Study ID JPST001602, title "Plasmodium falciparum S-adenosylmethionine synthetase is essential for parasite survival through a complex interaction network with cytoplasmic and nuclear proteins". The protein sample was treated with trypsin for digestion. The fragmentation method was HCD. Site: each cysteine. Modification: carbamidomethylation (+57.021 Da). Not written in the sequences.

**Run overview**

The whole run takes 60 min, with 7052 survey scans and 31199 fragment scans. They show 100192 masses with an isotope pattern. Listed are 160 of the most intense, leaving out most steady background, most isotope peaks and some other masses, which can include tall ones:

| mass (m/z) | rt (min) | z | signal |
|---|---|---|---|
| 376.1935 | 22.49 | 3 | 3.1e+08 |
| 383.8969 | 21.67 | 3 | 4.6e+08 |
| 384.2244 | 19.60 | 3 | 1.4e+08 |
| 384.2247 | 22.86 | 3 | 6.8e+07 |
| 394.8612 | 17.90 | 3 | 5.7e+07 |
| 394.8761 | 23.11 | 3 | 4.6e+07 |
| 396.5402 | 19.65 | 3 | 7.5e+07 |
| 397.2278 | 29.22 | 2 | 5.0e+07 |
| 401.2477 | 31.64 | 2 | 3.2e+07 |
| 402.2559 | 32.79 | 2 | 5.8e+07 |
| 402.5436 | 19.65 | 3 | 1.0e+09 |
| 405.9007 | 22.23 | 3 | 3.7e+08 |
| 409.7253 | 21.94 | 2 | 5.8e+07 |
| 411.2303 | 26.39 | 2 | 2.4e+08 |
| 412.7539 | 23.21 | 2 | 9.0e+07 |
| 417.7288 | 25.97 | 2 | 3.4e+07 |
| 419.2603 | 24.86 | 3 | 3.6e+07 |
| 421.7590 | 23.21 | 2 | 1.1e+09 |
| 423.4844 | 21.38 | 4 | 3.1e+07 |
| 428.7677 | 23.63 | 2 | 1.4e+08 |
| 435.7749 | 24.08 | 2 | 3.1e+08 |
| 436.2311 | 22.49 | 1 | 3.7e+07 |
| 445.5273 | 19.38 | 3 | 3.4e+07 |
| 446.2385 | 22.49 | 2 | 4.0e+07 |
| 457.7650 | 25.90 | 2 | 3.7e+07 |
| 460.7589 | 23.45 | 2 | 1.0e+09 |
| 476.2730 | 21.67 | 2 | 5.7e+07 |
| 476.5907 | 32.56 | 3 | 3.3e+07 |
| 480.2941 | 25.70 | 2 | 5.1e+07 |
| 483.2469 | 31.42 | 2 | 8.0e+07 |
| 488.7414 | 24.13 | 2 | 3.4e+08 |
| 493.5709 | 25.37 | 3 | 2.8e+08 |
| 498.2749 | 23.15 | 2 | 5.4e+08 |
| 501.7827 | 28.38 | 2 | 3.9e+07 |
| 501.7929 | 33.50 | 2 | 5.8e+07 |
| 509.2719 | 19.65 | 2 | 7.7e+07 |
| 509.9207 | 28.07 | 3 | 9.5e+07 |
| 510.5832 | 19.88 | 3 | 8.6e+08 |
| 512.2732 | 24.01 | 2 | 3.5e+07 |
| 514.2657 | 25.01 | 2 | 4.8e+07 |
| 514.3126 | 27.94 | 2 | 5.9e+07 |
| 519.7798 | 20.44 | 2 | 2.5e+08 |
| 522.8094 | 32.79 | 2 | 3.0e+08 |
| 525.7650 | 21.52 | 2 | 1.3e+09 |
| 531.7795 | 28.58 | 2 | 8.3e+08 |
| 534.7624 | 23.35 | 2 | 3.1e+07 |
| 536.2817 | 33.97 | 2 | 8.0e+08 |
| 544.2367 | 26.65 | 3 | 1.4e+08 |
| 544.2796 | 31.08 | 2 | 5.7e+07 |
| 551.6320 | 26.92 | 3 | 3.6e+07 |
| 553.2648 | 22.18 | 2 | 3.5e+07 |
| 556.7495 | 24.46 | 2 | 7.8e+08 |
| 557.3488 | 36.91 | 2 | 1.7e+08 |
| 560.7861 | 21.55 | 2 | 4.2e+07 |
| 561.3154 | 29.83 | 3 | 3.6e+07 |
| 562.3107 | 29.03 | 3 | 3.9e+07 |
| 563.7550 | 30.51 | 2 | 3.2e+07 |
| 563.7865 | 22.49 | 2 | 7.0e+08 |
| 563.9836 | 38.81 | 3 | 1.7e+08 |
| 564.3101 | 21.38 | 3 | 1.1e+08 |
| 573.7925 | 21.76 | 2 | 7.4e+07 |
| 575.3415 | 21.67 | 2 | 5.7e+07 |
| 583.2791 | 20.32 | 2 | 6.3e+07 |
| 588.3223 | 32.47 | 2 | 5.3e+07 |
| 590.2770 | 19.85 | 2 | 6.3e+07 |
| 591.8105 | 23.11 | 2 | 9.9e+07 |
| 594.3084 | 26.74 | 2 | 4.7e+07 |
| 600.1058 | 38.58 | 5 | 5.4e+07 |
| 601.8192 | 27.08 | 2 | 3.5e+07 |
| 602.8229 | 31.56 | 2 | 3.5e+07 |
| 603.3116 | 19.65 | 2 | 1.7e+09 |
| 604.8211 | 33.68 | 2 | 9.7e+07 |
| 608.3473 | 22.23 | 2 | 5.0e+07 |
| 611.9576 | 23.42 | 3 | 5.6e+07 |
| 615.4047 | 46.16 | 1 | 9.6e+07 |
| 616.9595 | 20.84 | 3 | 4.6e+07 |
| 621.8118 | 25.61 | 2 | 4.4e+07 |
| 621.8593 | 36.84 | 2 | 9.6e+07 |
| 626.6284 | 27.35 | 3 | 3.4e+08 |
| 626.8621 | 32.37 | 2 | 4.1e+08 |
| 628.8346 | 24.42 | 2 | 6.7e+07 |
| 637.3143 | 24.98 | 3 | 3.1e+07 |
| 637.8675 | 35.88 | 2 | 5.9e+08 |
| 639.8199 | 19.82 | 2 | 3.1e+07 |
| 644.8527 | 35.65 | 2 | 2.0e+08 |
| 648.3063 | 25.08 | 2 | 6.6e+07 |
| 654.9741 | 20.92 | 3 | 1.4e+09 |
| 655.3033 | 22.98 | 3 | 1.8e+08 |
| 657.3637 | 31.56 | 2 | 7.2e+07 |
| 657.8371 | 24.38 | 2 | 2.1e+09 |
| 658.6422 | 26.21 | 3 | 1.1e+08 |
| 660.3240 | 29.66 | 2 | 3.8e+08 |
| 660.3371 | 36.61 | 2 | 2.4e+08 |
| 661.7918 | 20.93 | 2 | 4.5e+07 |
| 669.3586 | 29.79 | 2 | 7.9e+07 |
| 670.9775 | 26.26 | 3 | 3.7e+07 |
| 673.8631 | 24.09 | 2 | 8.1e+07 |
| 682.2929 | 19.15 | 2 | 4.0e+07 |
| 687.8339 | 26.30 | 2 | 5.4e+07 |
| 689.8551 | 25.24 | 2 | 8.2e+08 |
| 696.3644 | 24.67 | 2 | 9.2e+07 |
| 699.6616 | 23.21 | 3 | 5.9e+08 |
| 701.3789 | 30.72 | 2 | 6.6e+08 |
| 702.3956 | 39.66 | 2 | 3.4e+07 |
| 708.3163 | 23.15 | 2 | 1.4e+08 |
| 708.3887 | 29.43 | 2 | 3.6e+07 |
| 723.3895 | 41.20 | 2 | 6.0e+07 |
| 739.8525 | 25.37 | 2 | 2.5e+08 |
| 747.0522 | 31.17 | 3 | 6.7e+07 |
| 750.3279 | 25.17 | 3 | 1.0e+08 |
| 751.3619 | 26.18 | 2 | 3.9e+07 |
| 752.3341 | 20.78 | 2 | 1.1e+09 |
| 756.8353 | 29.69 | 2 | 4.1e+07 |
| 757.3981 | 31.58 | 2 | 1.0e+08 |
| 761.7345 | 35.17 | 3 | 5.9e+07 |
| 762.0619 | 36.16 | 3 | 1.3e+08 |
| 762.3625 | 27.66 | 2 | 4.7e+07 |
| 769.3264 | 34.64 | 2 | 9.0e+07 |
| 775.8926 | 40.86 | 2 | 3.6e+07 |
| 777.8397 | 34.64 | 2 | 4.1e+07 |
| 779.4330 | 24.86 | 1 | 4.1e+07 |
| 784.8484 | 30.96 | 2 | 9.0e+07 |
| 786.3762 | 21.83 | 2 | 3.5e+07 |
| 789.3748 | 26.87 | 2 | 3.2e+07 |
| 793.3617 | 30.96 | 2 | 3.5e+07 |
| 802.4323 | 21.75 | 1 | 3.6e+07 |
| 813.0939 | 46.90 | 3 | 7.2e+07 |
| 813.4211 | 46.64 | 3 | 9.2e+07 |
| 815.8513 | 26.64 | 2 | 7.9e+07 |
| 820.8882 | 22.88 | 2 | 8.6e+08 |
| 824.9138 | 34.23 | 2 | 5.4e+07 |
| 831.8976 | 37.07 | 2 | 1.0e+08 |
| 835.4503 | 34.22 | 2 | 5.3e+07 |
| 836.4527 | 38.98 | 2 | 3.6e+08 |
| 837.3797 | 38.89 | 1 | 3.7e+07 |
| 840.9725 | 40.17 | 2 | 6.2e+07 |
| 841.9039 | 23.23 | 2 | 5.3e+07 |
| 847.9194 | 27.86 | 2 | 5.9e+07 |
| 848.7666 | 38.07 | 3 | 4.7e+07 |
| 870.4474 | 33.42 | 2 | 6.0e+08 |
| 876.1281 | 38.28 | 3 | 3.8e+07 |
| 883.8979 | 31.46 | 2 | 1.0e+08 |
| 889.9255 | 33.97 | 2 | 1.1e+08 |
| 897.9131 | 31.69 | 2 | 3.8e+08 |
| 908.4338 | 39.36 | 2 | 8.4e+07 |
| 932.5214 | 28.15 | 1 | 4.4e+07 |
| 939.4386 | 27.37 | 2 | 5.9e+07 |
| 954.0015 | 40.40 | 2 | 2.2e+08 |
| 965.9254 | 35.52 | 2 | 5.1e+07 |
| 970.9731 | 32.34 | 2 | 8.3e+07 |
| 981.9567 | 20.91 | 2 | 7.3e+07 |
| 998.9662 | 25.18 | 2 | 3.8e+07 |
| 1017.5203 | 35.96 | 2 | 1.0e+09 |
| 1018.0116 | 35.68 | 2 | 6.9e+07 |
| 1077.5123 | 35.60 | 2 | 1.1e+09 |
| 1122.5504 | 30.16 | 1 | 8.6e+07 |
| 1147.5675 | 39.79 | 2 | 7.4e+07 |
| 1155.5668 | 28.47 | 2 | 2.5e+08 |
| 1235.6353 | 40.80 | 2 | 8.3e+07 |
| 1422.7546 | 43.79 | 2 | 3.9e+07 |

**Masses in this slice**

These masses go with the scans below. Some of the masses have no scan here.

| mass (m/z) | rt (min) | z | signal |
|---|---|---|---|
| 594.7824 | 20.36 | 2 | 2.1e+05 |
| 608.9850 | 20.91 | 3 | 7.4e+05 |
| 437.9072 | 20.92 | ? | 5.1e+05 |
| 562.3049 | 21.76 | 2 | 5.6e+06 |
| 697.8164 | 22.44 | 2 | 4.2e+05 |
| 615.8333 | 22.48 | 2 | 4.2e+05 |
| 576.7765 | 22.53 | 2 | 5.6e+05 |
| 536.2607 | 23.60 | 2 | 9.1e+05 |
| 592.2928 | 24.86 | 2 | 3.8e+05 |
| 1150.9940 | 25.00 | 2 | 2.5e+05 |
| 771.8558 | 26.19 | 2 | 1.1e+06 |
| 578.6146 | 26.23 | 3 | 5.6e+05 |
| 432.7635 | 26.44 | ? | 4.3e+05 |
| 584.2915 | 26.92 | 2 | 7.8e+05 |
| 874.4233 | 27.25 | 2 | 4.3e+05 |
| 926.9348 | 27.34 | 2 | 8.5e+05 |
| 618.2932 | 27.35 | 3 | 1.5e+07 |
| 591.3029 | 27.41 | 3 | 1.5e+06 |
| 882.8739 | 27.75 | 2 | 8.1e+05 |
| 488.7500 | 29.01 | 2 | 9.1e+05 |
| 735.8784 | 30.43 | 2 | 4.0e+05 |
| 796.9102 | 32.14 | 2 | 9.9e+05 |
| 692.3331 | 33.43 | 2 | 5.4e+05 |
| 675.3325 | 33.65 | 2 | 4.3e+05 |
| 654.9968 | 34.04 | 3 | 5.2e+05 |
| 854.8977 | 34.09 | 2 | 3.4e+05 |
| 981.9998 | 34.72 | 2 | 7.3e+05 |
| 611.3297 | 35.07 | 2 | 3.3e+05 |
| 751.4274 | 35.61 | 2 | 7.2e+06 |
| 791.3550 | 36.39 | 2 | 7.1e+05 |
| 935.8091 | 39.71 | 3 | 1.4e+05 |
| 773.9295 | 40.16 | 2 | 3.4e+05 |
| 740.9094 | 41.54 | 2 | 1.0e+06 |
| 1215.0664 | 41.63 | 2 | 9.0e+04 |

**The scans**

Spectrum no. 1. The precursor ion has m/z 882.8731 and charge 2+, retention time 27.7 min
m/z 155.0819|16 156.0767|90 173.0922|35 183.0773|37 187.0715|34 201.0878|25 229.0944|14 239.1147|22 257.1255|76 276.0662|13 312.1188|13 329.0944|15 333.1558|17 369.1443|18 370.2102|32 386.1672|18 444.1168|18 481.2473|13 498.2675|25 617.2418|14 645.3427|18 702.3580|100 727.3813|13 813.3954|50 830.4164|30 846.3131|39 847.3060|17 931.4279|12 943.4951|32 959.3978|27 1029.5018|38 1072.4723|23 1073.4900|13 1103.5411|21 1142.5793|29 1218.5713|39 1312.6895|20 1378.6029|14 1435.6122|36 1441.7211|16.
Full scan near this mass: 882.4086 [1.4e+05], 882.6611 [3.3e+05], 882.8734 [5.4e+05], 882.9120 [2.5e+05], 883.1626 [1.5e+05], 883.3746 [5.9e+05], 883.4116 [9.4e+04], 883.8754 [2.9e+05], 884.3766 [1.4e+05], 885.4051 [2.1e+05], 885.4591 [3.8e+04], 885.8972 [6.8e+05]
Assignments: none made
Match: no confident match
Seems to contain ions of: KDDEENDLINNEGEDNIQEGIISSQHNDTIK, 4+, precursor 882.41. Ions: b5 617.2418, b7 846.3131, b8 959.3978, y9 1029.5018, b9 1072.4723, y10 1142.5793, y12 1312.6895, y13 1441.7211

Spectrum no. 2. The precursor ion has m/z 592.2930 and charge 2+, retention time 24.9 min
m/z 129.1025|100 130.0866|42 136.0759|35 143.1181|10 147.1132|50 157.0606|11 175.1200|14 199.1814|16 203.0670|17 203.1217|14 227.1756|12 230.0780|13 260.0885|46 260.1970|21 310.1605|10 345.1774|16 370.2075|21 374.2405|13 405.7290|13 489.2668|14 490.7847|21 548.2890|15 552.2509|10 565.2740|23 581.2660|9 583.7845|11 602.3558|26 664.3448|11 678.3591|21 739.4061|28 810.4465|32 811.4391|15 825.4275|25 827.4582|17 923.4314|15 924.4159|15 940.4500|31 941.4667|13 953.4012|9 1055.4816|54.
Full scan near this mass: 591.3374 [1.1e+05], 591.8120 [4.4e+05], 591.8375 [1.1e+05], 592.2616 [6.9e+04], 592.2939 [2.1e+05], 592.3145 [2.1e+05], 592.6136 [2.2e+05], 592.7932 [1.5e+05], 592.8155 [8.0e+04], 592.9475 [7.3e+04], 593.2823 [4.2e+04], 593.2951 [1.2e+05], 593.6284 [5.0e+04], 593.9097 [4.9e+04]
Assignments:
175.1200,y1 +R
565.2740,y4 +FNE
678.3591,y5 +I
825.4275,y6 +F
940.4500,y7 +D
1055.4816,y8 +D
310.1605,b5++
923.4314,y7-NH3
583.7845,prec-NH3++
Match: KDDFIFNER
Estimated probability: 0.99

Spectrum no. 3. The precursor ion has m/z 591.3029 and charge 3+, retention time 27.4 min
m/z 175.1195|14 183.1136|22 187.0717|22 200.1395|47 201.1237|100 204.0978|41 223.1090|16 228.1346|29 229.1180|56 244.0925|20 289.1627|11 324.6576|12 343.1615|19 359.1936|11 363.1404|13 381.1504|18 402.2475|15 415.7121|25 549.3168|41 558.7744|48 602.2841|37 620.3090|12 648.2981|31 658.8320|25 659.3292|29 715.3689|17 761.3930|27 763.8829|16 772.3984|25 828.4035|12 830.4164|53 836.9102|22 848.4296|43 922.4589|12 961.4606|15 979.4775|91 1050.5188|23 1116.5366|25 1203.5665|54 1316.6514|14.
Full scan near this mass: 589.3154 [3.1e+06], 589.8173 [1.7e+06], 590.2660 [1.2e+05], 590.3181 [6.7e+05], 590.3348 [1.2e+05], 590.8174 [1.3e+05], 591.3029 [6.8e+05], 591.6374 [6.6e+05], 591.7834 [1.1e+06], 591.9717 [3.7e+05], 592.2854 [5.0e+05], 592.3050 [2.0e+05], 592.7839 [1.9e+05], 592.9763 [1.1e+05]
Assignments:
175.1195,y1 +R
289.1627,y2 +N
402.2475,y3 +I
549.3168,y4 +F
922.4589,y7 +CNV
979.4775,y8 +G
1116.5366,y9 +H
558.7744,y9++
1203.5665,y10 +S
602.2841,y10++
1316.6514,y11 +I
658.8320,y11++
715.3689,y12++ +I
772.3984,y13++ +N
836.9102,y14++ +E
229.1180,b2 +VE
343.1615,b3 +N
763.8829,y13-NH3++
828.4035,y14-NH3++
201.1237,a2
200.1395,internal-NI-CO
228.1346,internal-NI
244.0925,internal-EN
659.3292,y11++ iso1
Match: VENIISHGCNVFINR
Estimated probability: 0.99

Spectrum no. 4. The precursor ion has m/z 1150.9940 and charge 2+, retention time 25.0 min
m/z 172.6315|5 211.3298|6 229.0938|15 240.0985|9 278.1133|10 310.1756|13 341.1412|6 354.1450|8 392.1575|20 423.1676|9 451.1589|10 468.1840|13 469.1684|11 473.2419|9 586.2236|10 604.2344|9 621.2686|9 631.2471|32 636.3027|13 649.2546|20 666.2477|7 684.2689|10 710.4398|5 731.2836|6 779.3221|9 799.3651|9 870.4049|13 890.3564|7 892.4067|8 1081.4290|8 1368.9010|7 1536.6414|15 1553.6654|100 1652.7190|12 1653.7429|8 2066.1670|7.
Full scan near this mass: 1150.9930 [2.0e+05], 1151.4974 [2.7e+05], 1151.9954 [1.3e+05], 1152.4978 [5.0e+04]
Assignments:
310.1756,y2 +YK
473.2419,y3 +Y
636.3027,y4 +Y
799.3651,y5 +Y
870.4049,y6 +A
1553.6654,y12
1652.7190,y13 +V
649.2546,b5
1536.6414,y12-NH3
240.0985,b2-H2O
354.1450,b3-H2O
468.1840,b4-H2O
469.1684,b4-NH3
631.2471,b5-H2O
229.0938,internal-NN
278.1133,internal-NY
392.1575,internal-NNY
Match: EQNNYVPNENNDAYYYYK
Estimated probability: 0.90

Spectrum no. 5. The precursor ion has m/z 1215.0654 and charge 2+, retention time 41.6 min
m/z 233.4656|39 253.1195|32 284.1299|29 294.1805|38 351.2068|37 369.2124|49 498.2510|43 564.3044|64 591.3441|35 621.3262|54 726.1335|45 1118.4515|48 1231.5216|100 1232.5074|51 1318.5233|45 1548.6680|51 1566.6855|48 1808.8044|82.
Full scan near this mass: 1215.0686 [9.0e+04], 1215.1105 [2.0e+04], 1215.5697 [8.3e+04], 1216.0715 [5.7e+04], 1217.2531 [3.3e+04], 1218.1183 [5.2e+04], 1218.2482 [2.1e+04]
Assignments:
253.1195,y2 +SF
564.3044,y5 +PLT
621.3262,y6 +G
1118.4515,b10
1231.5216,b11 +I
1566.6855,b14 +SFT
1808.8044,b16 +IE
1548.6680,b14-H2O
369.2124,internal-GPLT
Match: FSDEGTHESQISFTIEGPLTSF
Estimated probability: 0.90

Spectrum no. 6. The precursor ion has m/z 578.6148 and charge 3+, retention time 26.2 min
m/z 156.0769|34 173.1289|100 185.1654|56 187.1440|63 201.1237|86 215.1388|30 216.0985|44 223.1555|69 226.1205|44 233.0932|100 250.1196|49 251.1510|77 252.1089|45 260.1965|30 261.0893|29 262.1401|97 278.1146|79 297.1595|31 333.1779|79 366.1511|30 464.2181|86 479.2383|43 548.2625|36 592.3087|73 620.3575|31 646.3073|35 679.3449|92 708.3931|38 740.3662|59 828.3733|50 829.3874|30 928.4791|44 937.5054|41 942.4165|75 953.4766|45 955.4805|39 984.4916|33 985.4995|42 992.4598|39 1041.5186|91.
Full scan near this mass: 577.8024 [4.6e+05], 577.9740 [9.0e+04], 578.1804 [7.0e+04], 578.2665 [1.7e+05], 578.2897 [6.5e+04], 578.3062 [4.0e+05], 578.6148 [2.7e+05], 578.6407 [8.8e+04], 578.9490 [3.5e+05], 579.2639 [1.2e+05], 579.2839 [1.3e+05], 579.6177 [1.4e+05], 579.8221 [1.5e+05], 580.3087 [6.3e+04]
Assignments:
592.3087,y5
679.3449,y6 +S
252.1089,b2 +HN
366.1511,b3 +N
479.2383,b4 +I
828.3733,b7 +SFD
942.4165,b8 +N
548.2625,b5-H2O
Match: HNNISFDNISPYANK
Estimated probability: 0.99

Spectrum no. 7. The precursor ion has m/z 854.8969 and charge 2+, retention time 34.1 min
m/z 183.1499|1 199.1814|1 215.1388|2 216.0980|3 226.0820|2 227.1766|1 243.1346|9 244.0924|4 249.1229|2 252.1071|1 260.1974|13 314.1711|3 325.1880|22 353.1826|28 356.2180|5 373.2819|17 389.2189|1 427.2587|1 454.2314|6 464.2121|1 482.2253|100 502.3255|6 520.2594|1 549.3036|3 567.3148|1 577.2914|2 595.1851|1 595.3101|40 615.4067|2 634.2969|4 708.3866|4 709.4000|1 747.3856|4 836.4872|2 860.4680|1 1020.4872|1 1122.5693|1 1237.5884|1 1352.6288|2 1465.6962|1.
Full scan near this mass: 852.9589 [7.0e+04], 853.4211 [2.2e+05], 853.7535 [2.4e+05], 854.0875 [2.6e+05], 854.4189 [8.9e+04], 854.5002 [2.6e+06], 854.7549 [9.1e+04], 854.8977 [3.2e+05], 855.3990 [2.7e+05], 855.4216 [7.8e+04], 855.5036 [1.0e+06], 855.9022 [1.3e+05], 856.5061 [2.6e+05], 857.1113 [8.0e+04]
Assignments:
389.2189,y3 +NQK
520.2594,y4 +M
634.2969,y5 +N
747.3856,y6 +L
860.4680,y7 +I
1122.5693,y9 +DF
1237.5884,y10 +D
1352.6288,y11 +D
1465.6962,y12 +L
244.0924,b2 +NE
226.0820,b2-H2O
216.0980,a2
Match: NELDDDFILNMNQK
Estimated probability: 0.90

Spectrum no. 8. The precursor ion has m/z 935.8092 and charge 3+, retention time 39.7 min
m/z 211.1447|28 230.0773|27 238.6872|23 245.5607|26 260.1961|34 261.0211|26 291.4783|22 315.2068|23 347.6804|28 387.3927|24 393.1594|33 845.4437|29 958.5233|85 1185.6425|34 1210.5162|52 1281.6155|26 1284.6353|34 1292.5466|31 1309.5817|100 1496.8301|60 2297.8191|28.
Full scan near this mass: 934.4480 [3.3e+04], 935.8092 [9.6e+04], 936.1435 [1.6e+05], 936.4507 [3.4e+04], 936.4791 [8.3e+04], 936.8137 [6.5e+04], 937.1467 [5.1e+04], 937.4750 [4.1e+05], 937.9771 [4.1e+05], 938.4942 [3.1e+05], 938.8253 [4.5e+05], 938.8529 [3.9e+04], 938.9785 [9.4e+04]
Assignments:
260.1961,y2 +IK
845.4437,y7
958.5233,y8 +I
1185.6425,y10 +NI
1496.8301,y13 +PLT
230.0773,b2 +NN(deam)
1210.5162,b11
1309.5817,b12 +V
1292.5466,b12-NH3
211.1447,internal-PL
Match: NN(deam)SVQGHNTEQVPLTNIIDNINEIK
Estimated probability: 0.50
Next best: N(deam)NSVQGHNTEQVPLTNIIDNINEIK 0.35
The fragments leave the site open.

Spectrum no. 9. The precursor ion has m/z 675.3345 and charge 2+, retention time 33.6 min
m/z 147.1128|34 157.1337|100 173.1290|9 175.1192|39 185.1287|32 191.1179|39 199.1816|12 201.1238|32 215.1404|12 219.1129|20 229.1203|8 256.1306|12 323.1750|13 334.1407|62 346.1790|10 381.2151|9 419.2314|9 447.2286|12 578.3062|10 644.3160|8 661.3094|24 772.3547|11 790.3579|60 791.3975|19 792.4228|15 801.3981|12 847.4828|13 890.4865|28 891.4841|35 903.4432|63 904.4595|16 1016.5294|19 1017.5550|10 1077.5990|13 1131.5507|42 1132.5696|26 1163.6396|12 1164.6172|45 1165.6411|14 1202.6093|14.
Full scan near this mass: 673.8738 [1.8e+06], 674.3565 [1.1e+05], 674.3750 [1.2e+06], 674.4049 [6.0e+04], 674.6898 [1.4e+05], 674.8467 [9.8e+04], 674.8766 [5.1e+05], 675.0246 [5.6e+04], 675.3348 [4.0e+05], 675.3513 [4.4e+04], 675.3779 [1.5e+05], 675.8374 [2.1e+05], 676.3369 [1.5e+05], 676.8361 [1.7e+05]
Assignments:
175.1192,y1 +R
661.3094,y5
790.3579,y6 +E
903.4432,y7 +L
1016.5294,y8 +L
1131.5507,y9 +D
219.1129,b2 +FA
334.1407,b3 +D
447.2286,b4 +L
772.3547,y6-H2O
191.1179,a2
419.2314,a4
201.1238,internal-DL-CO
229.1203,internal-DL
Match: FADLLEEEIDR
Estimated probability: 0.99

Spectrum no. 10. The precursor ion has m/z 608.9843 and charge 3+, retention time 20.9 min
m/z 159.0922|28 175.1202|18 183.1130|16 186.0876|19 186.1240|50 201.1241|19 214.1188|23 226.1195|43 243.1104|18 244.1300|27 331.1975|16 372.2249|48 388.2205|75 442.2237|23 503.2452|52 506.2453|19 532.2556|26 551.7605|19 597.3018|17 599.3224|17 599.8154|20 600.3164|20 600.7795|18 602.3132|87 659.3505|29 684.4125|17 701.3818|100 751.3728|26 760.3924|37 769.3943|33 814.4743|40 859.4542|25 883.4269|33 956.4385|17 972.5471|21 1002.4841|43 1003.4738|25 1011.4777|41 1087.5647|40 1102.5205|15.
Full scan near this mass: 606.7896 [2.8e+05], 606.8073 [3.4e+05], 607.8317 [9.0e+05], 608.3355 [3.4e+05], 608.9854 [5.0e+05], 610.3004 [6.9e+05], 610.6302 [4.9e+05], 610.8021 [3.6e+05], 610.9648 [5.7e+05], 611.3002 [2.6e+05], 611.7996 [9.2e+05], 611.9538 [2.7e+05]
Assignments:
331.1975,y3 +PSK
388.2205,y4 +G
503.2452,y5 +D
602.3132,y6 +V
701.3818,y7 +V
814.4743,y8 +L
597.3018,b6
769.3943,b8 +TA
883.4269,b9 +N
442.2237,b9++
1011.4777,b10 +Q
506.2453,b10++
751.3728,b8-H2O
183.1130,internal-TV-H2O
186.0876,internal-AN
201.1241,internal-TV
243.1104,internal-NQ
Match: TTVHASTANQLVVDGPSK
Estimated probability: 0.90

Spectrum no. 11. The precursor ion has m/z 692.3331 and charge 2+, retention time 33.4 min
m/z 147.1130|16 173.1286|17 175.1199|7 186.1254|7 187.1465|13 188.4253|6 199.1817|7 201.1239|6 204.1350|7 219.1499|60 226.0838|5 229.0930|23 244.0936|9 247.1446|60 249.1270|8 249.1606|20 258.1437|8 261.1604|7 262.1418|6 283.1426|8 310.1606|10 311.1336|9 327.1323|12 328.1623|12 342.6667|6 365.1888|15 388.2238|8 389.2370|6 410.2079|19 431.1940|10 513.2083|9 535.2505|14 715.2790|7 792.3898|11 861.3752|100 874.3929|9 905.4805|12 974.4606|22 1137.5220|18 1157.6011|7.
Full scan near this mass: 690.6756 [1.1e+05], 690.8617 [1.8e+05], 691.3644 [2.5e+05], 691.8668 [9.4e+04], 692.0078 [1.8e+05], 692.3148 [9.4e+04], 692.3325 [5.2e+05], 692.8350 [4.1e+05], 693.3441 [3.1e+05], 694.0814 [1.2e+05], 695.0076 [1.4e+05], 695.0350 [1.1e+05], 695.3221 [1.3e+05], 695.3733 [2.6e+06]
Assignments:
147.1130,y1 +K
262.1418,y2 +D
535.2505,y4 +WS
861.3752,y7 +PND
431.1940,y7++
974.4606,y8 +L
1137.5220,y9 +Y
247.1446,b2 +VF
410.2079,b3 +Y
219.1499,a2
327.1323,internal-PND
513.2083,internal-PNDW
Match: VFYLPNDWSDK
Estimated probability: 0.99

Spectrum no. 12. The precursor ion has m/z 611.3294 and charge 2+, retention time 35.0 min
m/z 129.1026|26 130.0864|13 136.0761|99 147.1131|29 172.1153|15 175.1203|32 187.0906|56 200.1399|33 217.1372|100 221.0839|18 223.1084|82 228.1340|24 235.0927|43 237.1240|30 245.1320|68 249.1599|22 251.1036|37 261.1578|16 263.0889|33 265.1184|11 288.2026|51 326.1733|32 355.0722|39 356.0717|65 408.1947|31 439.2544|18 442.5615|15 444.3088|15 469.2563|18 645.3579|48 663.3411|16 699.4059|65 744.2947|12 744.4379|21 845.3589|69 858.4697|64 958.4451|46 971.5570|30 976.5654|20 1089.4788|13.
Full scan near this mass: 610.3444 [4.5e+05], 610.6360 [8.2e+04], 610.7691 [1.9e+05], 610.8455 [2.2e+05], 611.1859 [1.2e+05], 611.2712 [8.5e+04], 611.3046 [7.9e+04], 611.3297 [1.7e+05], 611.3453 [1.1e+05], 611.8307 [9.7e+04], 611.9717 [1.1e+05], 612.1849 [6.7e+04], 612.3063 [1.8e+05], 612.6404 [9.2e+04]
Assignments:
175.1203,y1 +R
288.2026,y2 +L
645.3579,y5 +IED
858.4697,y7 +NV
971.5570,y8 +I
251.1036,b2 +SY
223.1084,a2
136.0761,immonium Y
Match: SYINVIEDLR
Estimated probability: 0.99

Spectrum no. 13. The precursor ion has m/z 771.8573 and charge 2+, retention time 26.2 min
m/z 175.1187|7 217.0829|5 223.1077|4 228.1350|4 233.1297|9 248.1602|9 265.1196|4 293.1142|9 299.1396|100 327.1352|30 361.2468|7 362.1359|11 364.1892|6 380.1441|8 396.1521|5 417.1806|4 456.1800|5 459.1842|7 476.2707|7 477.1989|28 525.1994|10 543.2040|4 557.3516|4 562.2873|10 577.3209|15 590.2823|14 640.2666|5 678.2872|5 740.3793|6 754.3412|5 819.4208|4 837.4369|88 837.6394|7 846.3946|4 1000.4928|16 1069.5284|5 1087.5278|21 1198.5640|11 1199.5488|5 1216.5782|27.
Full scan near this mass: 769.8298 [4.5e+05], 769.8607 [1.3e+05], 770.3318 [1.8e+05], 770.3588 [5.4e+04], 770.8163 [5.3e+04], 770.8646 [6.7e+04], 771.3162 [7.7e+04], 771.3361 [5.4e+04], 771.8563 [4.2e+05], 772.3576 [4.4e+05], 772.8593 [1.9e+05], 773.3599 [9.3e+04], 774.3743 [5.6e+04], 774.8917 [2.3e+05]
Assignments:
248.1602,y2 +TK
361.2468,y3 +I
476.2707,y4 +D
577.3209,y5 +T
740.3793,y6 +Y
837.4369,y7 +P
1000.4928,y8 +Y
1087.5278,y9 +S
1216.5782,y10 +E
327.1352,b2 +YY
456.1800,b3 +E
543.2040,b4 +S
819.4208,y7-H2O
1069.5284,y9-H2O
1198.5640,y10-H2O
1199.5488,y10-NH3
525.1994,b4-H2O
299.1396,a2
217.0829,internal-ES
265.1196,internal-YT
293.1142,internal-YE
362.1359,internal-YES-H2O
380.1441,internal-YES
477.1989,internal-ESYP
590.2823,internal-PYTDI
Match: YYESYPYTDITK
Estimated probability: 0.99

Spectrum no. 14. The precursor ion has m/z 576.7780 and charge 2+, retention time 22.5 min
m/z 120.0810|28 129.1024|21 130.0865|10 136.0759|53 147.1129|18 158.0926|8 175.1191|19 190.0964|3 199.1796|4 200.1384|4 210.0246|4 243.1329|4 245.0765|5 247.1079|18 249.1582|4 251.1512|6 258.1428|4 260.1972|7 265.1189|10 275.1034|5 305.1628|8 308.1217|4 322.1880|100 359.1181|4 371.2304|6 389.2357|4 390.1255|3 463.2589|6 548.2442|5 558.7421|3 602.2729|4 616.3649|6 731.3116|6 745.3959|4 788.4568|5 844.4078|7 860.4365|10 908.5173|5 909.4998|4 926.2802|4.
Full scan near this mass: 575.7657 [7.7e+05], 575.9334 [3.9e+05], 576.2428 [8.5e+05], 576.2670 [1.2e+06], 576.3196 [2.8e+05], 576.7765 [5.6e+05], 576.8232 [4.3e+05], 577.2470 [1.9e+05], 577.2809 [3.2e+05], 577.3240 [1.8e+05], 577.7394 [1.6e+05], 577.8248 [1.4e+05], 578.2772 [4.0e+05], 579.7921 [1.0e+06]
Assignments:
147.1129,y1 +K
260.1972,y2 +L
389.2357,y3 +E
616.3649,y5 +NI
860.4365,y7 +DE
129.1024,y1-H2O
130.0865,y1-NH3
371.2304,y3-H2O
275.1034,b2-H2O
390.1255,b3-H2O
265.1189,a2
359.1181,internal-DEN
136.0759,immonium Y
Match: EYDENIELK
Estimated probability: 0.99

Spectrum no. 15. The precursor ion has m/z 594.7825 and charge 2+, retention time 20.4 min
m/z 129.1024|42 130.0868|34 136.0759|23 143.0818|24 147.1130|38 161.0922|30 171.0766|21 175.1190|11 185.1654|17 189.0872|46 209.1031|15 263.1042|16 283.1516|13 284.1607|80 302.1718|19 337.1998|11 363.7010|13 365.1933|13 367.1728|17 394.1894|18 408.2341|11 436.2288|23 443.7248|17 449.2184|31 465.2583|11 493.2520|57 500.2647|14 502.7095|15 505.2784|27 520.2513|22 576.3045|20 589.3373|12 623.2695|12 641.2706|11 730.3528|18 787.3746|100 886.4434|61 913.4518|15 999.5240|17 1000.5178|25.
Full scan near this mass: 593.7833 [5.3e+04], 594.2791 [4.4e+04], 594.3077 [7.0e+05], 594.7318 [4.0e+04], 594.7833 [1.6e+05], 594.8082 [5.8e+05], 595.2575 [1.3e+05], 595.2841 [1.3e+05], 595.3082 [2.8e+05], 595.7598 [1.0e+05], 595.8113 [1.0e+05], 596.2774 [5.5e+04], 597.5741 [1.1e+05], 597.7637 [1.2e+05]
Assignments:
147.1130,y1 +K
505.2784,y4 +PNF
913.4518,y8
189.0872,b2 +TS
129.1024,y1-H2O
130.0868,y1-NH3
171.0766,b2-H2O
161.0922,a2
136.0759,immonium Y
Match: TSSSSYAPNFK
Estimated probability: 0.99

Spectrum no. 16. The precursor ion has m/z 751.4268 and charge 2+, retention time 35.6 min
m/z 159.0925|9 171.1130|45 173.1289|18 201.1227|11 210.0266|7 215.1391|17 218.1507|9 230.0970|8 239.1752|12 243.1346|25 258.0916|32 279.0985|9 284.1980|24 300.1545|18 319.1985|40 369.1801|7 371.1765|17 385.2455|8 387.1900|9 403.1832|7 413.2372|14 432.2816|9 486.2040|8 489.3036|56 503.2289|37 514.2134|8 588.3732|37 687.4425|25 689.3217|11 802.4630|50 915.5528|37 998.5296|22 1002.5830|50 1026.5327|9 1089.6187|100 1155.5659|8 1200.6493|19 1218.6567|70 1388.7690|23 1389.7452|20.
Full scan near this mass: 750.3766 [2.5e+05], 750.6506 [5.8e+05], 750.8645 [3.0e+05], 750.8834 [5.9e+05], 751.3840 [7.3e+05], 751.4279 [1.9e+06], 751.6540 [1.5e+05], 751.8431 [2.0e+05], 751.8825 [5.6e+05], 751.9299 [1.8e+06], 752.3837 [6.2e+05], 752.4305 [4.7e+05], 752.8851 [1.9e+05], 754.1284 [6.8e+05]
Assignments:
218.1507,y2 +AK
319.1985,y3 +T
432.2816,y4 +I
489.3036,y5 +G
588.3732,y6 +V
687.4425,y7 +V
802.4630,y8 +D
915.5528,y9 +L
1002.5830,y10 +S
1089.6187,y11 +S
1218.6567,y12 +E
1388.7690,y14 +GI
171.1130,b2 +IG
284.1980,b3 +I
413.2372,b4 +E
201.1227,y2-NH3
1200.6493,y12-H2O
385.2455,a4
215.1391,internal-IT
243.1346,internal-IE
300.1545,internal-GIE
387.1900,internal-GIES
403.1832,internal-SSLD
Match: IGIESSLDVVGITAK
Estimated probability: 0.99

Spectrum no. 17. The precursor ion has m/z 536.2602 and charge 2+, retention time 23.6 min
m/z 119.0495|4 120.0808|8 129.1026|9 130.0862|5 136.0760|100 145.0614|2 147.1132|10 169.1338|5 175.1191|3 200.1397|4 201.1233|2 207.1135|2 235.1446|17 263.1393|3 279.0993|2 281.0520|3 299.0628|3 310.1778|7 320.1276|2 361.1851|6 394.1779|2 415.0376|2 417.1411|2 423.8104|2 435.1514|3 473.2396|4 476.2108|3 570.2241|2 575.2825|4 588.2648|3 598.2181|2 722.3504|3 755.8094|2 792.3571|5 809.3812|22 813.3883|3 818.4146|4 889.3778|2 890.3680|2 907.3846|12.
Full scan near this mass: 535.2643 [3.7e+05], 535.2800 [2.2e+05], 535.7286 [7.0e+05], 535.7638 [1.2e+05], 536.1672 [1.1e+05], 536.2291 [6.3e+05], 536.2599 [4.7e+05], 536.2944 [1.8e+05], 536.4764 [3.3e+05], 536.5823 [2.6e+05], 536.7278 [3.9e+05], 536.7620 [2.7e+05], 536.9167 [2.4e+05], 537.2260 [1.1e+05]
Assignments:
175.1191,y1 +R
361.1851,y3 +GE
476.2108,y4 +D
575.2825,y5 +V
722.3504,y6 +F
809.3812,y7 +S
263.1393,b2 +YV
792.3571,y7-NH3
235.1446,a2
120.0808,immonium F
136.0760,immonium Y
Match: YVSFVDGER
Estimated probability: 0.99

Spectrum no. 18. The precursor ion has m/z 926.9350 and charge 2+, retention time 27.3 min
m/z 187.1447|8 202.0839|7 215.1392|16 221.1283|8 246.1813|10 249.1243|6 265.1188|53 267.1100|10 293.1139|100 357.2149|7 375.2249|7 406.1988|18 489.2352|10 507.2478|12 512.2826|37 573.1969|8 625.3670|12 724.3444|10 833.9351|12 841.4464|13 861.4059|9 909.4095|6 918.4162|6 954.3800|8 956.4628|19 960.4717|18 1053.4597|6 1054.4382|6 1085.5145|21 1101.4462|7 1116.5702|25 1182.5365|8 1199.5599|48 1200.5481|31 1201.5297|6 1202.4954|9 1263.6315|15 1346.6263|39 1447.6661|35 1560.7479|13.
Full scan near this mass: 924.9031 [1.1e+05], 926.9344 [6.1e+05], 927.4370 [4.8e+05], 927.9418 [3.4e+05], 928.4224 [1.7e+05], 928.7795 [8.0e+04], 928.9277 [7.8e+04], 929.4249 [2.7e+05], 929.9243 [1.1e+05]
Assignments:
246.1813,y2 +VK
375.2249,y3 +E
512.2826,y4 +H
625.3670,y5 +I
841.4464,y7 +SE
956.4628,y8 +D
1085.5145,y9 +E
1199.5599,y10 +N
1346.6263,y11 +F
1447.6661,y12 +T
724.3444,y12++
1560.7479,y13 +L
293.1139,b2 +YE
406.1988,b3 +L
507.2478,b4 +T
357.2149,y3-H2O
1182.5365,y10-NH3
489.2352,b4-H2O
265.1188,a2
918.4162,prec-NH3++
187.1447,internal-LT-CO
215.1392,internal-LT
221.1283,internal-TF-CO
249.1243,internal-TF
267.1100,internal-HE
Match: YELTFNEDSEIHEVK
Estimated probability: 0.99

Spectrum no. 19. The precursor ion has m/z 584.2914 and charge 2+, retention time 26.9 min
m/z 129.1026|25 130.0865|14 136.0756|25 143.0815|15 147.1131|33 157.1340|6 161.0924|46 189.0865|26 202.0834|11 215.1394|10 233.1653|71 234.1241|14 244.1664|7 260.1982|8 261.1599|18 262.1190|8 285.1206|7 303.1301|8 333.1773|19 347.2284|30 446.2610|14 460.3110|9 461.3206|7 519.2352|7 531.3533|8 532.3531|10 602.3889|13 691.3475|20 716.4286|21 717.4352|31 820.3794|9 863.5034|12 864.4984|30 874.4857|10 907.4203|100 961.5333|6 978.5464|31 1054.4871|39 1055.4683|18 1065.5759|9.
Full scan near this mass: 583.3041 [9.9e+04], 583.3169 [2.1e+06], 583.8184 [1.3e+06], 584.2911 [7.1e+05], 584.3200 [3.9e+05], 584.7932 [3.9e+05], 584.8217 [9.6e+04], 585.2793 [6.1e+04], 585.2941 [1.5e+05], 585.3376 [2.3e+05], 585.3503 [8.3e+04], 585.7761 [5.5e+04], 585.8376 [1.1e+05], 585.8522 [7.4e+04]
Assignments:
147.1131,y1 +K
333.1773,y3 +GE
446.2610,y4 +L
691.3475,y6 +NM
907.4203,y8 +SE
1054.4871,y9 +F
261.1599,b2 +IF
129.1026,y1-H2O
130.0865,y1-NH3
519.2352,y9-NH3++
233.1653,a2
Match: IFSENMLGEK
Estimated probability: 0.99

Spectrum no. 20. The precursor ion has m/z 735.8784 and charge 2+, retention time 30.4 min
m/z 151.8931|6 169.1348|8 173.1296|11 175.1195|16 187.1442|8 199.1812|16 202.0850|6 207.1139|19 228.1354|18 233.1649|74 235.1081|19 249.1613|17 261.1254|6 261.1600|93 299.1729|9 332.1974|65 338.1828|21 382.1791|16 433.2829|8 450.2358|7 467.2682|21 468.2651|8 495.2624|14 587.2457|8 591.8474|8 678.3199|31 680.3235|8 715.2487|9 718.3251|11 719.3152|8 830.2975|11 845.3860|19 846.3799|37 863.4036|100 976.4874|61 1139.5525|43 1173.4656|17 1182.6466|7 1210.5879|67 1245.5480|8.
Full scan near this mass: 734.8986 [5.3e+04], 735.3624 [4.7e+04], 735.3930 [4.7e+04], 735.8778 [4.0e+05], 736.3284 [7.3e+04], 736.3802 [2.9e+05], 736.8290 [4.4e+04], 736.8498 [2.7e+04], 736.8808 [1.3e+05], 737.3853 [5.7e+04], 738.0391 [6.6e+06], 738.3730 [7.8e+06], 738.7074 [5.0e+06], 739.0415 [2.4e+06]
Assignments:
175.1195,y1 +R
338.1828,y2 +Y
678.3199,y5 +PNE
863.4036,y7 +QG
976.4874,y8 +I
1139.5525,y9 +Y
1210.5879,y10 +A
261.1600,b2 +LF
332.1974,b3 +A
495.2624,b4 +Y
845.3860,y7-H2O
846.3799,y7-NH3
233.1649,a2
467.2682,a4
207.1139,internal-AY-CO
235.1081,internal-AY
299.1729,internal-IQG
382.1791,internal-FAY
Match: LFAYIQGPNEYR
Estimated probability: 0.99

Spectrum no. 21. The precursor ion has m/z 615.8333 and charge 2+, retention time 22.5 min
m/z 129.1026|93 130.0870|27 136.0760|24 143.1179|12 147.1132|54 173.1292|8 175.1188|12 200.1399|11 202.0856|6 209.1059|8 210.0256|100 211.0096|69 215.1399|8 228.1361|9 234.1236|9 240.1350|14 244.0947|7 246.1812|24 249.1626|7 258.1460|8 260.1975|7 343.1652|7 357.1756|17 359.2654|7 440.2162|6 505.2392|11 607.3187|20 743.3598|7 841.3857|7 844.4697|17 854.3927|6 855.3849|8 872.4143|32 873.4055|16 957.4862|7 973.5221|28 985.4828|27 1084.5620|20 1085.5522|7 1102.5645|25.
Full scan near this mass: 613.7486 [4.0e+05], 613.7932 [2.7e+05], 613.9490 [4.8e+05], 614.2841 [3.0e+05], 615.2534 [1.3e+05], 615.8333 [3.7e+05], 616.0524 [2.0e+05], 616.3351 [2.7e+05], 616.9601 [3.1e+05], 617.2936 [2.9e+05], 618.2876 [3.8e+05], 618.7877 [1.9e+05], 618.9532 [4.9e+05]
Assignments:
147.1132,y1 +K
246.1812,y2 +V
359.2654,y3 +I
844.4697,y7
973.5221,y8 +E
1102.5645,y9 +E
258.1460,b2 +KE
743.3598,b6
872.4143,b7 +E
985.4828,b8 +I
1084.5620,b9 +V
129.1026,y1-H2O
130.0870,y1-NH3
1085.5522,y9-NH3
240.1350,b2-H2O
854.3927,b7-H2O
855.3849,b7-NH3
957.4862,a8
607.3187,prec-NH3++
200.1399,internal-NL-CO
228.1361,internal-NL
244.0947,internal-EN
357.1756,internal-ENL
Match: KEENLEEIVK
Estimated probability: 0.99

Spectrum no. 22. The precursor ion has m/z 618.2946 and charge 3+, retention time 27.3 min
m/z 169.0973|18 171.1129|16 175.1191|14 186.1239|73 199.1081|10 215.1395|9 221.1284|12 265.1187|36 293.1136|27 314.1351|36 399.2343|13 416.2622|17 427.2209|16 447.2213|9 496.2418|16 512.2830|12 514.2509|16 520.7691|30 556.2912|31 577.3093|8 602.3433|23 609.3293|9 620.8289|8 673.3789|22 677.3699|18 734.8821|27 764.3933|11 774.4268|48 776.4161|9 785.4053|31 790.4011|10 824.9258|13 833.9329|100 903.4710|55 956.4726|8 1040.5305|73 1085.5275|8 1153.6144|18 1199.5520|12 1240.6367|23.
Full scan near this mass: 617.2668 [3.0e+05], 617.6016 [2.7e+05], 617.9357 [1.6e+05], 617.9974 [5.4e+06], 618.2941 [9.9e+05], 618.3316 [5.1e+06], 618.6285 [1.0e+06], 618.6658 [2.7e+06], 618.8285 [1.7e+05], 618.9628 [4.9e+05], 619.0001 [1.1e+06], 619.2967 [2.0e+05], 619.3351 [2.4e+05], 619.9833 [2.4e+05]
The same neutral mass as scan 18, in a different charge state and at about the same time. Shared peaks include that scan's b2, y4, y8, y9 and y10.
Assignments:
512.2830,y4
956.4726,y8
1085.5275,y9 +E
1199.5520,y10 +N
293.1136,b2 +YE
265.1187,a2
Match: YELTFNEDSEIHEVK
Estimated probability: 0.90
Looks chimeric with: GKPTDLSIHETAWGLAR, 3+, precursor 618.00. Ions: y1 175.1191, b2 186.1239, y4 416.2622, y5 602.3433, y6 673.3789, y7 774.4268, y8 903.4710, y9 1040.5305, y10 1153.6144, y11 1240.6367

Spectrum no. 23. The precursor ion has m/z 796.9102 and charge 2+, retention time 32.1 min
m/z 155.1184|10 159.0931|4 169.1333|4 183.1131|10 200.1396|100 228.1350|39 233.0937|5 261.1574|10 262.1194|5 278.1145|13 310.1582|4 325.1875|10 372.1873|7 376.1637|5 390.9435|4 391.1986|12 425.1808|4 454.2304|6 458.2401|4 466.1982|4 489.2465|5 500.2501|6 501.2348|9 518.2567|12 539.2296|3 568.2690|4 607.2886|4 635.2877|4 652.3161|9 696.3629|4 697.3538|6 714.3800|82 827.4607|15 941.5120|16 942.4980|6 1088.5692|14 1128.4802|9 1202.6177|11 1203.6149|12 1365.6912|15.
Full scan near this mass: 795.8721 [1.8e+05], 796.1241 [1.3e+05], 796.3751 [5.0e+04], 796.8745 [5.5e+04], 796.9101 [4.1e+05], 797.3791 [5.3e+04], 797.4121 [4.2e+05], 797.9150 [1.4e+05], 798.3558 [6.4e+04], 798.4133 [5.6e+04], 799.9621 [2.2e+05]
Assignments:
261.1574,y2 +NK
518.2567,y4 +QE
714.3800,y6 +PV
827.4607,y7 +L
941.5120,y8 +N
1088.5692,y9 +F
1202.6177,y10 +N
1365.6912,y11 +Y
228.1350,b2 +NI
391.1986,b3 +Y
652.3161,b5 +NF
1203.6149,b10
372.1873,y3-H2O
500.2501,y4-H2O
501.2348,y4-NH3
696.3629,y6-H2O
697.3538,y6-NH3
635.2877,b5-NH3
200.1396,a2
262.1194,internal-NF
278.1145,internal-YN
325.1875,internal-NLP
376.1637,internal-NFN
425.1808,internal-YNF
454.2304,internal-PVQE
489.2465,internal-NFNL
539.2296,internal-YNFN
Match: NIYNFNLPVQENK
Estimated probability: 0.99

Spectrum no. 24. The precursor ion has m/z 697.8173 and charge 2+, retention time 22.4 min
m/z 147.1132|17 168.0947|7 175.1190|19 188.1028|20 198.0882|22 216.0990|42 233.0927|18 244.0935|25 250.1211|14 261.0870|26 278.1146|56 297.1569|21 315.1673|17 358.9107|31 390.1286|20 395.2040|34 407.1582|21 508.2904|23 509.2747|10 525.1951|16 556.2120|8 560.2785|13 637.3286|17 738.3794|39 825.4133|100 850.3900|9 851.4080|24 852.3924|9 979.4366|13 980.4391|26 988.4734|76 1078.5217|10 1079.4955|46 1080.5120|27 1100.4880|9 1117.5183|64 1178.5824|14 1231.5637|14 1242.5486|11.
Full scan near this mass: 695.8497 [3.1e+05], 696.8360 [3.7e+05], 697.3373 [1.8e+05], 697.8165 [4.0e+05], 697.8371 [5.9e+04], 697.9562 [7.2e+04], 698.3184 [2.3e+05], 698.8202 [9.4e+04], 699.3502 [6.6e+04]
Assignments:
175.1190,y1 +R
395.2040,y3 +GY
508.2904,y4 +I
637.3286,y5 +E
738.3794,y6 +T
825.4133,y7 +S
988.4734,y8 +Y
1117.5183,y9 +E
1231.5637,y10 +N
278.1146,b2 +YN
407.1582,b3 +E
1100.4880,y9-NH3
261.0870,b2-NH3
390.1286,b3-NH3
250.1211,a2
216.0990,internal-NE-CO
244.0935,internal-NE
Match: YNEYSTEIGYR
Estimated probability: 0.99

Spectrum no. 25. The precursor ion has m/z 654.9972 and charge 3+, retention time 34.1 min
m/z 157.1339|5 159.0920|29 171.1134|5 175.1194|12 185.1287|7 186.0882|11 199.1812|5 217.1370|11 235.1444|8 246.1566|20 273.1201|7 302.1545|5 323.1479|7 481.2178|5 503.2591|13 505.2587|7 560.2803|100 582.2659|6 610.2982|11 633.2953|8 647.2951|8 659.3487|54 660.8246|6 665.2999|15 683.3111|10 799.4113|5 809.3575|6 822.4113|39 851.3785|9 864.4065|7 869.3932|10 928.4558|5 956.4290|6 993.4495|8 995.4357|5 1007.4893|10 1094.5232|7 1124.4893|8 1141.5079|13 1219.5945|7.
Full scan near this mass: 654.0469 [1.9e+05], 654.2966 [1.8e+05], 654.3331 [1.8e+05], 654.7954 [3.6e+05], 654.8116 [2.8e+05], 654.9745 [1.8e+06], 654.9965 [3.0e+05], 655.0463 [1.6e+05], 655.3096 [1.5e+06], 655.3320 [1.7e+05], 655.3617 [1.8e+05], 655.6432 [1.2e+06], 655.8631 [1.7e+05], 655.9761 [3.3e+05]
Assignments:
175.1194,y1 +R
799.4113,y6
928.4558,y7 +E
1219.5945,y10 +PGH
610.2982,y10++
660.8246,y11++ +T
171.1134,b2 +GI
302.1545,b3 +M
822.4113,y14-H2O++
Match: GIMIIDTPGHESFYNLR
Estimated probability: 0.90
Looks chimeric with: NAHSATTWSGQYVGGAEAR, 3+, precursor 654.98. Ions: b2 186.0882, y2 246.1566, b3 323.1479, b5 481.2178, y5 503.2591, y6 560.2803, b6 582.2659, y7 659.3487, b7 683.3111, b8 869.3932, b9 956.4290, y10 1007.4893, y11 1094.5232, b11 1141.5079

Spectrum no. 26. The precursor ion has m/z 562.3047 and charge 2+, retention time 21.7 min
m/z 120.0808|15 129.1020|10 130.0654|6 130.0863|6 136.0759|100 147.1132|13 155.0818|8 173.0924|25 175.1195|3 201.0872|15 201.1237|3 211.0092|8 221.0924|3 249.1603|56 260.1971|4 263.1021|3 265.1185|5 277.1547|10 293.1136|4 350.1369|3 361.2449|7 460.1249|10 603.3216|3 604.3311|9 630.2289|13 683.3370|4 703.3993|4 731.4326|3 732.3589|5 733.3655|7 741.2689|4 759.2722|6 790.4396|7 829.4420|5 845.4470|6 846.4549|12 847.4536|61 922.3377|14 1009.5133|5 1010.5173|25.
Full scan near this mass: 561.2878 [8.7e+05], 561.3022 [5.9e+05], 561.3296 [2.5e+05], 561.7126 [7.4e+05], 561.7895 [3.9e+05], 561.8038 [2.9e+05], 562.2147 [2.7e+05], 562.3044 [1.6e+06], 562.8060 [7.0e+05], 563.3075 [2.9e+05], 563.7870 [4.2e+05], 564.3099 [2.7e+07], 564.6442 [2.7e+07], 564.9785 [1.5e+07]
Assignments:
147.1132,y1 +K
260.1971,y2 +L
361.2449,y3 +T
604.3311,y5 +NE
703.3993,y6 +V
790.4396,y7 +S
847.4536,y8 +G
1010.5173,y9 +Y
277.1547,b2 +IY
129.1020,y1-H2O
130.0863,y1-NH3
829.4420,y8-H2O
249.1603,a2
221.0924,internal-YG
136.0759,immonium Y
Match: IYGSVNETLK
Estimated probability: 0.99

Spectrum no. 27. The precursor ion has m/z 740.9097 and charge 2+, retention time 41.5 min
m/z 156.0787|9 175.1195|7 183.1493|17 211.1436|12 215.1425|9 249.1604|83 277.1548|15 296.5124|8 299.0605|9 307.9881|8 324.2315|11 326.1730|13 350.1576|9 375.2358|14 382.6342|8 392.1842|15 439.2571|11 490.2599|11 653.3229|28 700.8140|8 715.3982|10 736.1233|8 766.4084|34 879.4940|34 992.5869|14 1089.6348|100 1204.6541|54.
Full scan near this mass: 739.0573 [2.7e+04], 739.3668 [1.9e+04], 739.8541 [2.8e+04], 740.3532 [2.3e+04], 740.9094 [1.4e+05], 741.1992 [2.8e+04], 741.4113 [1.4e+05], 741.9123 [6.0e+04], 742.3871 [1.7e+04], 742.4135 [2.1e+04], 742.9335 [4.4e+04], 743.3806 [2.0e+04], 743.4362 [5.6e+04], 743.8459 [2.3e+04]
Assignments:
175.1195,y1 +R
375.2358,y3 +IS
490.2599,y4 +D
653.3229,y5 +Y
766.4084,y6 +L
879.4940,y7 +L
992.5869,y8 +L
1089.6348,y9 +P
1204.6541,y10 +D
277.1548,b2 +YI
392.1842,b3 +D
715.3982,b6 +PLL
249.1604,a2
183.1493,internal-PL-CO
211.1436,internal-PL
326.1730,internal-IDP
439.2571,internal-IDPL
Match: YIDPLLLYDISR
Estimated probability: 0.99

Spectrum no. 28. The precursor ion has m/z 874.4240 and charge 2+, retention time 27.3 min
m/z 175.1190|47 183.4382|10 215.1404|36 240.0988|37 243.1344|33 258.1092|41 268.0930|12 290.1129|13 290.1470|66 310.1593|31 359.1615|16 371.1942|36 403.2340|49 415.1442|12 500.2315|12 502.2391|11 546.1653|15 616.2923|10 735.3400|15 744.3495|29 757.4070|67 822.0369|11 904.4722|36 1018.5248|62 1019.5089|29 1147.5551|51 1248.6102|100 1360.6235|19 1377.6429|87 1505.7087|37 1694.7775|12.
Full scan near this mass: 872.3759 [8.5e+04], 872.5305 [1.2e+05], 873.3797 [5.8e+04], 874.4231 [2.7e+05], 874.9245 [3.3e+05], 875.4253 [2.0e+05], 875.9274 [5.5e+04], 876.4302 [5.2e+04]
Assignments:
175.1190,y1 +R
290.1470,y2 +D
403.2340,y3 +I
757.4070,y4 +K(bio)
904.4722,y5 +F
1018.5248,y6 +N
1147.5551,y7 +E
1248.6102,y8 +T
1377.6429,y9 +E
1505.7087,y10 +Q
243.1344,b2 +IE
371.1942,b3 +Q
500.2315,b4 +E
616.2923,y8-NH3++
1360.6235,y9-NH3
744.3495,y10-H2O++
215.1404,a2
240.0988,internal-EQ-H2O
258.1092,internal-EQ
Match: IEQETENFK(bio)IDR
Estimated probability: 0.90

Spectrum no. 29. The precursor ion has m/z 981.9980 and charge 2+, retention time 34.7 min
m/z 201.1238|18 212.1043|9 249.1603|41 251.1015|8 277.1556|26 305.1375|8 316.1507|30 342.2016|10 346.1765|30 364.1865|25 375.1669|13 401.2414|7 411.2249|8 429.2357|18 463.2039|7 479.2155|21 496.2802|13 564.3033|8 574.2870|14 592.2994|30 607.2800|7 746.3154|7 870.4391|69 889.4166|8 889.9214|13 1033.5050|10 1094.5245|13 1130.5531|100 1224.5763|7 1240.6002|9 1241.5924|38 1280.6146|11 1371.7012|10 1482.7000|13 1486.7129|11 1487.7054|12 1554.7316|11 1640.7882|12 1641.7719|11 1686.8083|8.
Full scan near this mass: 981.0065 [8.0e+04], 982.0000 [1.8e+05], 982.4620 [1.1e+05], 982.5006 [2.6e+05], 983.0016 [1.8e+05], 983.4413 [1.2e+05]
Assignments:
496.2802,y4
870.4391,y7 +PNY
1033.5050,y8 +Y
1130.5531,y9 +P
1371.7012,y11 +IQ
1486.7129,y12 +D
277.1556,b2 +IY
364.1865,b3 +S
592.2994,b5 +LD
1240.6002,y10-H2O
1241.5924,y10-NH3
346.1765,b3-H2O
574.2870,b5-H2O
249.1603,a2
564.3033,a5
201.1238,internal-SL
212.1043,internal-PN
251.1015,internal-YS
316.1507,internal-SLD
342.2016,internal-LDI
375.1669,internal-YPN
429.2357,internal-SLDI
479.2155,internal-YSLD
1487.7054,y12 iso1
Match: IYSLDIQPYPNYYSVK
Estimated probability: 0.99

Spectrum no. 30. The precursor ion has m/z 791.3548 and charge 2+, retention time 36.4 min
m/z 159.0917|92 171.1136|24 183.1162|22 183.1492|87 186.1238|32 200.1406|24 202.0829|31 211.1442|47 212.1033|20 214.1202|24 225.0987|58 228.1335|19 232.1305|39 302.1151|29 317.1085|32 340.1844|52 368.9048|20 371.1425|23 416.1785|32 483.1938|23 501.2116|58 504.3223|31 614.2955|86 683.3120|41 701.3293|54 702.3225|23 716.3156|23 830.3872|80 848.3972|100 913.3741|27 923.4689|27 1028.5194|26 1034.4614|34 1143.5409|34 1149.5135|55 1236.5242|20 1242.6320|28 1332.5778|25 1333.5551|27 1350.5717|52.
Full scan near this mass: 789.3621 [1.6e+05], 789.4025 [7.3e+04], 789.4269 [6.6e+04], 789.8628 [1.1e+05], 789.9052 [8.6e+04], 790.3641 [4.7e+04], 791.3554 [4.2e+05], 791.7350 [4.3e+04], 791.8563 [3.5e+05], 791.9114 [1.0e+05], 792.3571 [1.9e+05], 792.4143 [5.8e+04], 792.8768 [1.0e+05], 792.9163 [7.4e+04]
Assignments:
232.1305,y2 +VN
225.0987,b2 +HS
501.2116,b4 +FE
614.2955,b5 +I
701.3293,b6 +S
848.3972,b7 +F
1149.5135,b9 +WD
1236.5242,b10 +S
1350.5717,b11 +N
214.1202,y2-H2O
416.1785,y4-NH3
483.1938,b4-H2O
683.3120,b6-H2O
830.3872,b7-H2O
1332.5778,b11-H2O
1333.5551,b11-NH3
716.3156,b12-H2O++
202.0829,internal-SN
302.1151,internal-WD
317.1085,internal-DSN
159.0917,immonium W
Match: HSFEISFWDSNVN
Estimated probability: 0.99

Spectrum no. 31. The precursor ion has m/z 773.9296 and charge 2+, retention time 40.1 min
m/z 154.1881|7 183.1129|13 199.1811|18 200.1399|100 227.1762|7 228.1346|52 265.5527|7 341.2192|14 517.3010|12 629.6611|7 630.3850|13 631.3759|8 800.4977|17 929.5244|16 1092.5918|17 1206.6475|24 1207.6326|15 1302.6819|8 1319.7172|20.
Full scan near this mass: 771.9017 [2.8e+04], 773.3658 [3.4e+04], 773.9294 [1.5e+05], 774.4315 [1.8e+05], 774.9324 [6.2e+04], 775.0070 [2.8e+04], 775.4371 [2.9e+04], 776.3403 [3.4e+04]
Assignments:
517.3010,y4
630.3850,y5 +L
800.4977,y7 +GL
929.5244,y8 +E
1092.5918,y9 +Y
1206.6475,y10 +N
1319.7172,y11 +L
228.1346,b2 +NI
341.2192,b3 +L
1302.6819,y11-NH3
200.1399,a2
199.1811,internal-IL-CO
227.1762,internal-IL
Match: NILNYEGLLQEIK
Estimated probability: 0.99

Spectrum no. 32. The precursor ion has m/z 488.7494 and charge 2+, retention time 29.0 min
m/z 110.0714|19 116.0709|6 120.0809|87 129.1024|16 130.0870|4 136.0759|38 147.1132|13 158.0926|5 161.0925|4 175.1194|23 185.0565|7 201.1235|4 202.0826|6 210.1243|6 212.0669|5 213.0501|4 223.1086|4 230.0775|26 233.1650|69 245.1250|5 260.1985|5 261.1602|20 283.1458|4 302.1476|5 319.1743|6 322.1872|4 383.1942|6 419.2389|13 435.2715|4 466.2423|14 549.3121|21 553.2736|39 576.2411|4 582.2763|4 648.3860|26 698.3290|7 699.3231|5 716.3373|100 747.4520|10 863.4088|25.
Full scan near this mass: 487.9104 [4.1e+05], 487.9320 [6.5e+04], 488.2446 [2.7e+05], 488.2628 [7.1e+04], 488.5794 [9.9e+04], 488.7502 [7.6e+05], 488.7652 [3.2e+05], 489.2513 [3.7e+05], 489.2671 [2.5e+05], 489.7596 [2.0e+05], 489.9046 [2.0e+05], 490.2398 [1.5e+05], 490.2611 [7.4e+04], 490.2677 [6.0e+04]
Assignments:
175.1194,y1 +R
319.1743,y3 +GS
466.2423,y4 +F
553.2736,y5 +S
716.3373,y6 +Y
863.4088,y7 +F
261.1602,b2 +LF
158.0926,y1-NH3
245.1250,y2-NH3
302.1476,y3-NH3
698.3290,y6-H2O
233.1650,a2
120.0809,immonium F
136.0759,immonium Y
Match: LFYSFGSR
Estimated probability: 0.99

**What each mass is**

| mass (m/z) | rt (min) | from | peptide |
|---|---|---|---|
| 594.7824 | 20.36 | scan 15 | TSSSSYAPNFK |
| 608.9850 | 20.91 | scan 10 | TTVHASTANQLVVDGPSK |
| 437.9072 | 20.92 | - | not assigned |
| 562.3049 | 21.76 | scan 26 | IYGSVNETLK |
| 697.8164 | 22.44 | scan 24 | YNEYSTEIGYR |
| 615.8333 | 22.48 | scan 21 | KEENLEEIVK |
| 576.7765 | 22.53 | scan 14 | EYDENIELK |
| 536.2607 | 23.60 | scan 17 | YVSFVDGER |
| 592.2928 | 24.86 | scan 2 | KDDFIFNER |
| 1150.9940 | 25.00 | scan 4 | EQNNYVPNENNDAYYYYK |
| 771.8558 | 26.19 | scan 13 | YYESYPYTDITK |
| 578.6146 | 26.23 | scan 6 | HNNISFDNISPYANK |
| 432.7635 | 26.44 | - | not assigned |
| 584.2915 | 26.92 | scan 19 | IFSENMLGEK |
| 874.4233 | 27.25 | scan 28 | IEQETENFK(bio)IDR |
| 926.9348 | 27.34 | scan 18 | YELTFNEDSEIHEVK |
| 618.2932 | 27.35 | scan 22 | YELTFNEDSEIHEVK |
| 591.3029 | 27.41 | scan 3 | VENIISHGCNVFINR |
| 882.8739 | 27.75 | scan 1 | not assigned |
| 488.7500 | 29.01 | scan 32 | LFYSFGSR |
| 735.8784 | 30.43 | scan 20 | LFAYIQGPNEYR |
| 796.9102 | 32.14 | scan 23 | NIYNFNLPVQENK |
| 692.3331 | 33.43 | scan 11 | VFYLPNDWSDK |
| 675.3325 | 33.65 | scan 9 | FADLLEEEIDR |
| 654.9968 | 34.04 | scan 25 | GIMIIDTPGHESFYNLR |
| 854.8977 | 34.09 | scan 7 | NELDDDFILNMNQK |
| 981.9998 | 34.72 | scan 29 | IYSLDIQPYPNYYSVK |
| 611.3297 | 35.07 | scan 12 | SYINVIEDLR |
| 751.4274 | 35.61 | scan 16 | IGIESSLDVVGITAK |
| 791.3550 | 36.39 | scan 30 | HSFEISFWDSNVN |
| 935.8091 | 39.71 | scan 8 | NN(deam)SVQGHNTEQVPLTNIIDNINEIK (site uncertain) |
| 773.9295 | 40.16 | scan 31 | NILNYEGLLQEIK |
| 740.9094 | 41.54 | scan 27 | YIDPLLLYDISR |
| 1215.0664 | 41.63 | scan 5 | FSDEGTHESQISFTIEGPLTSF |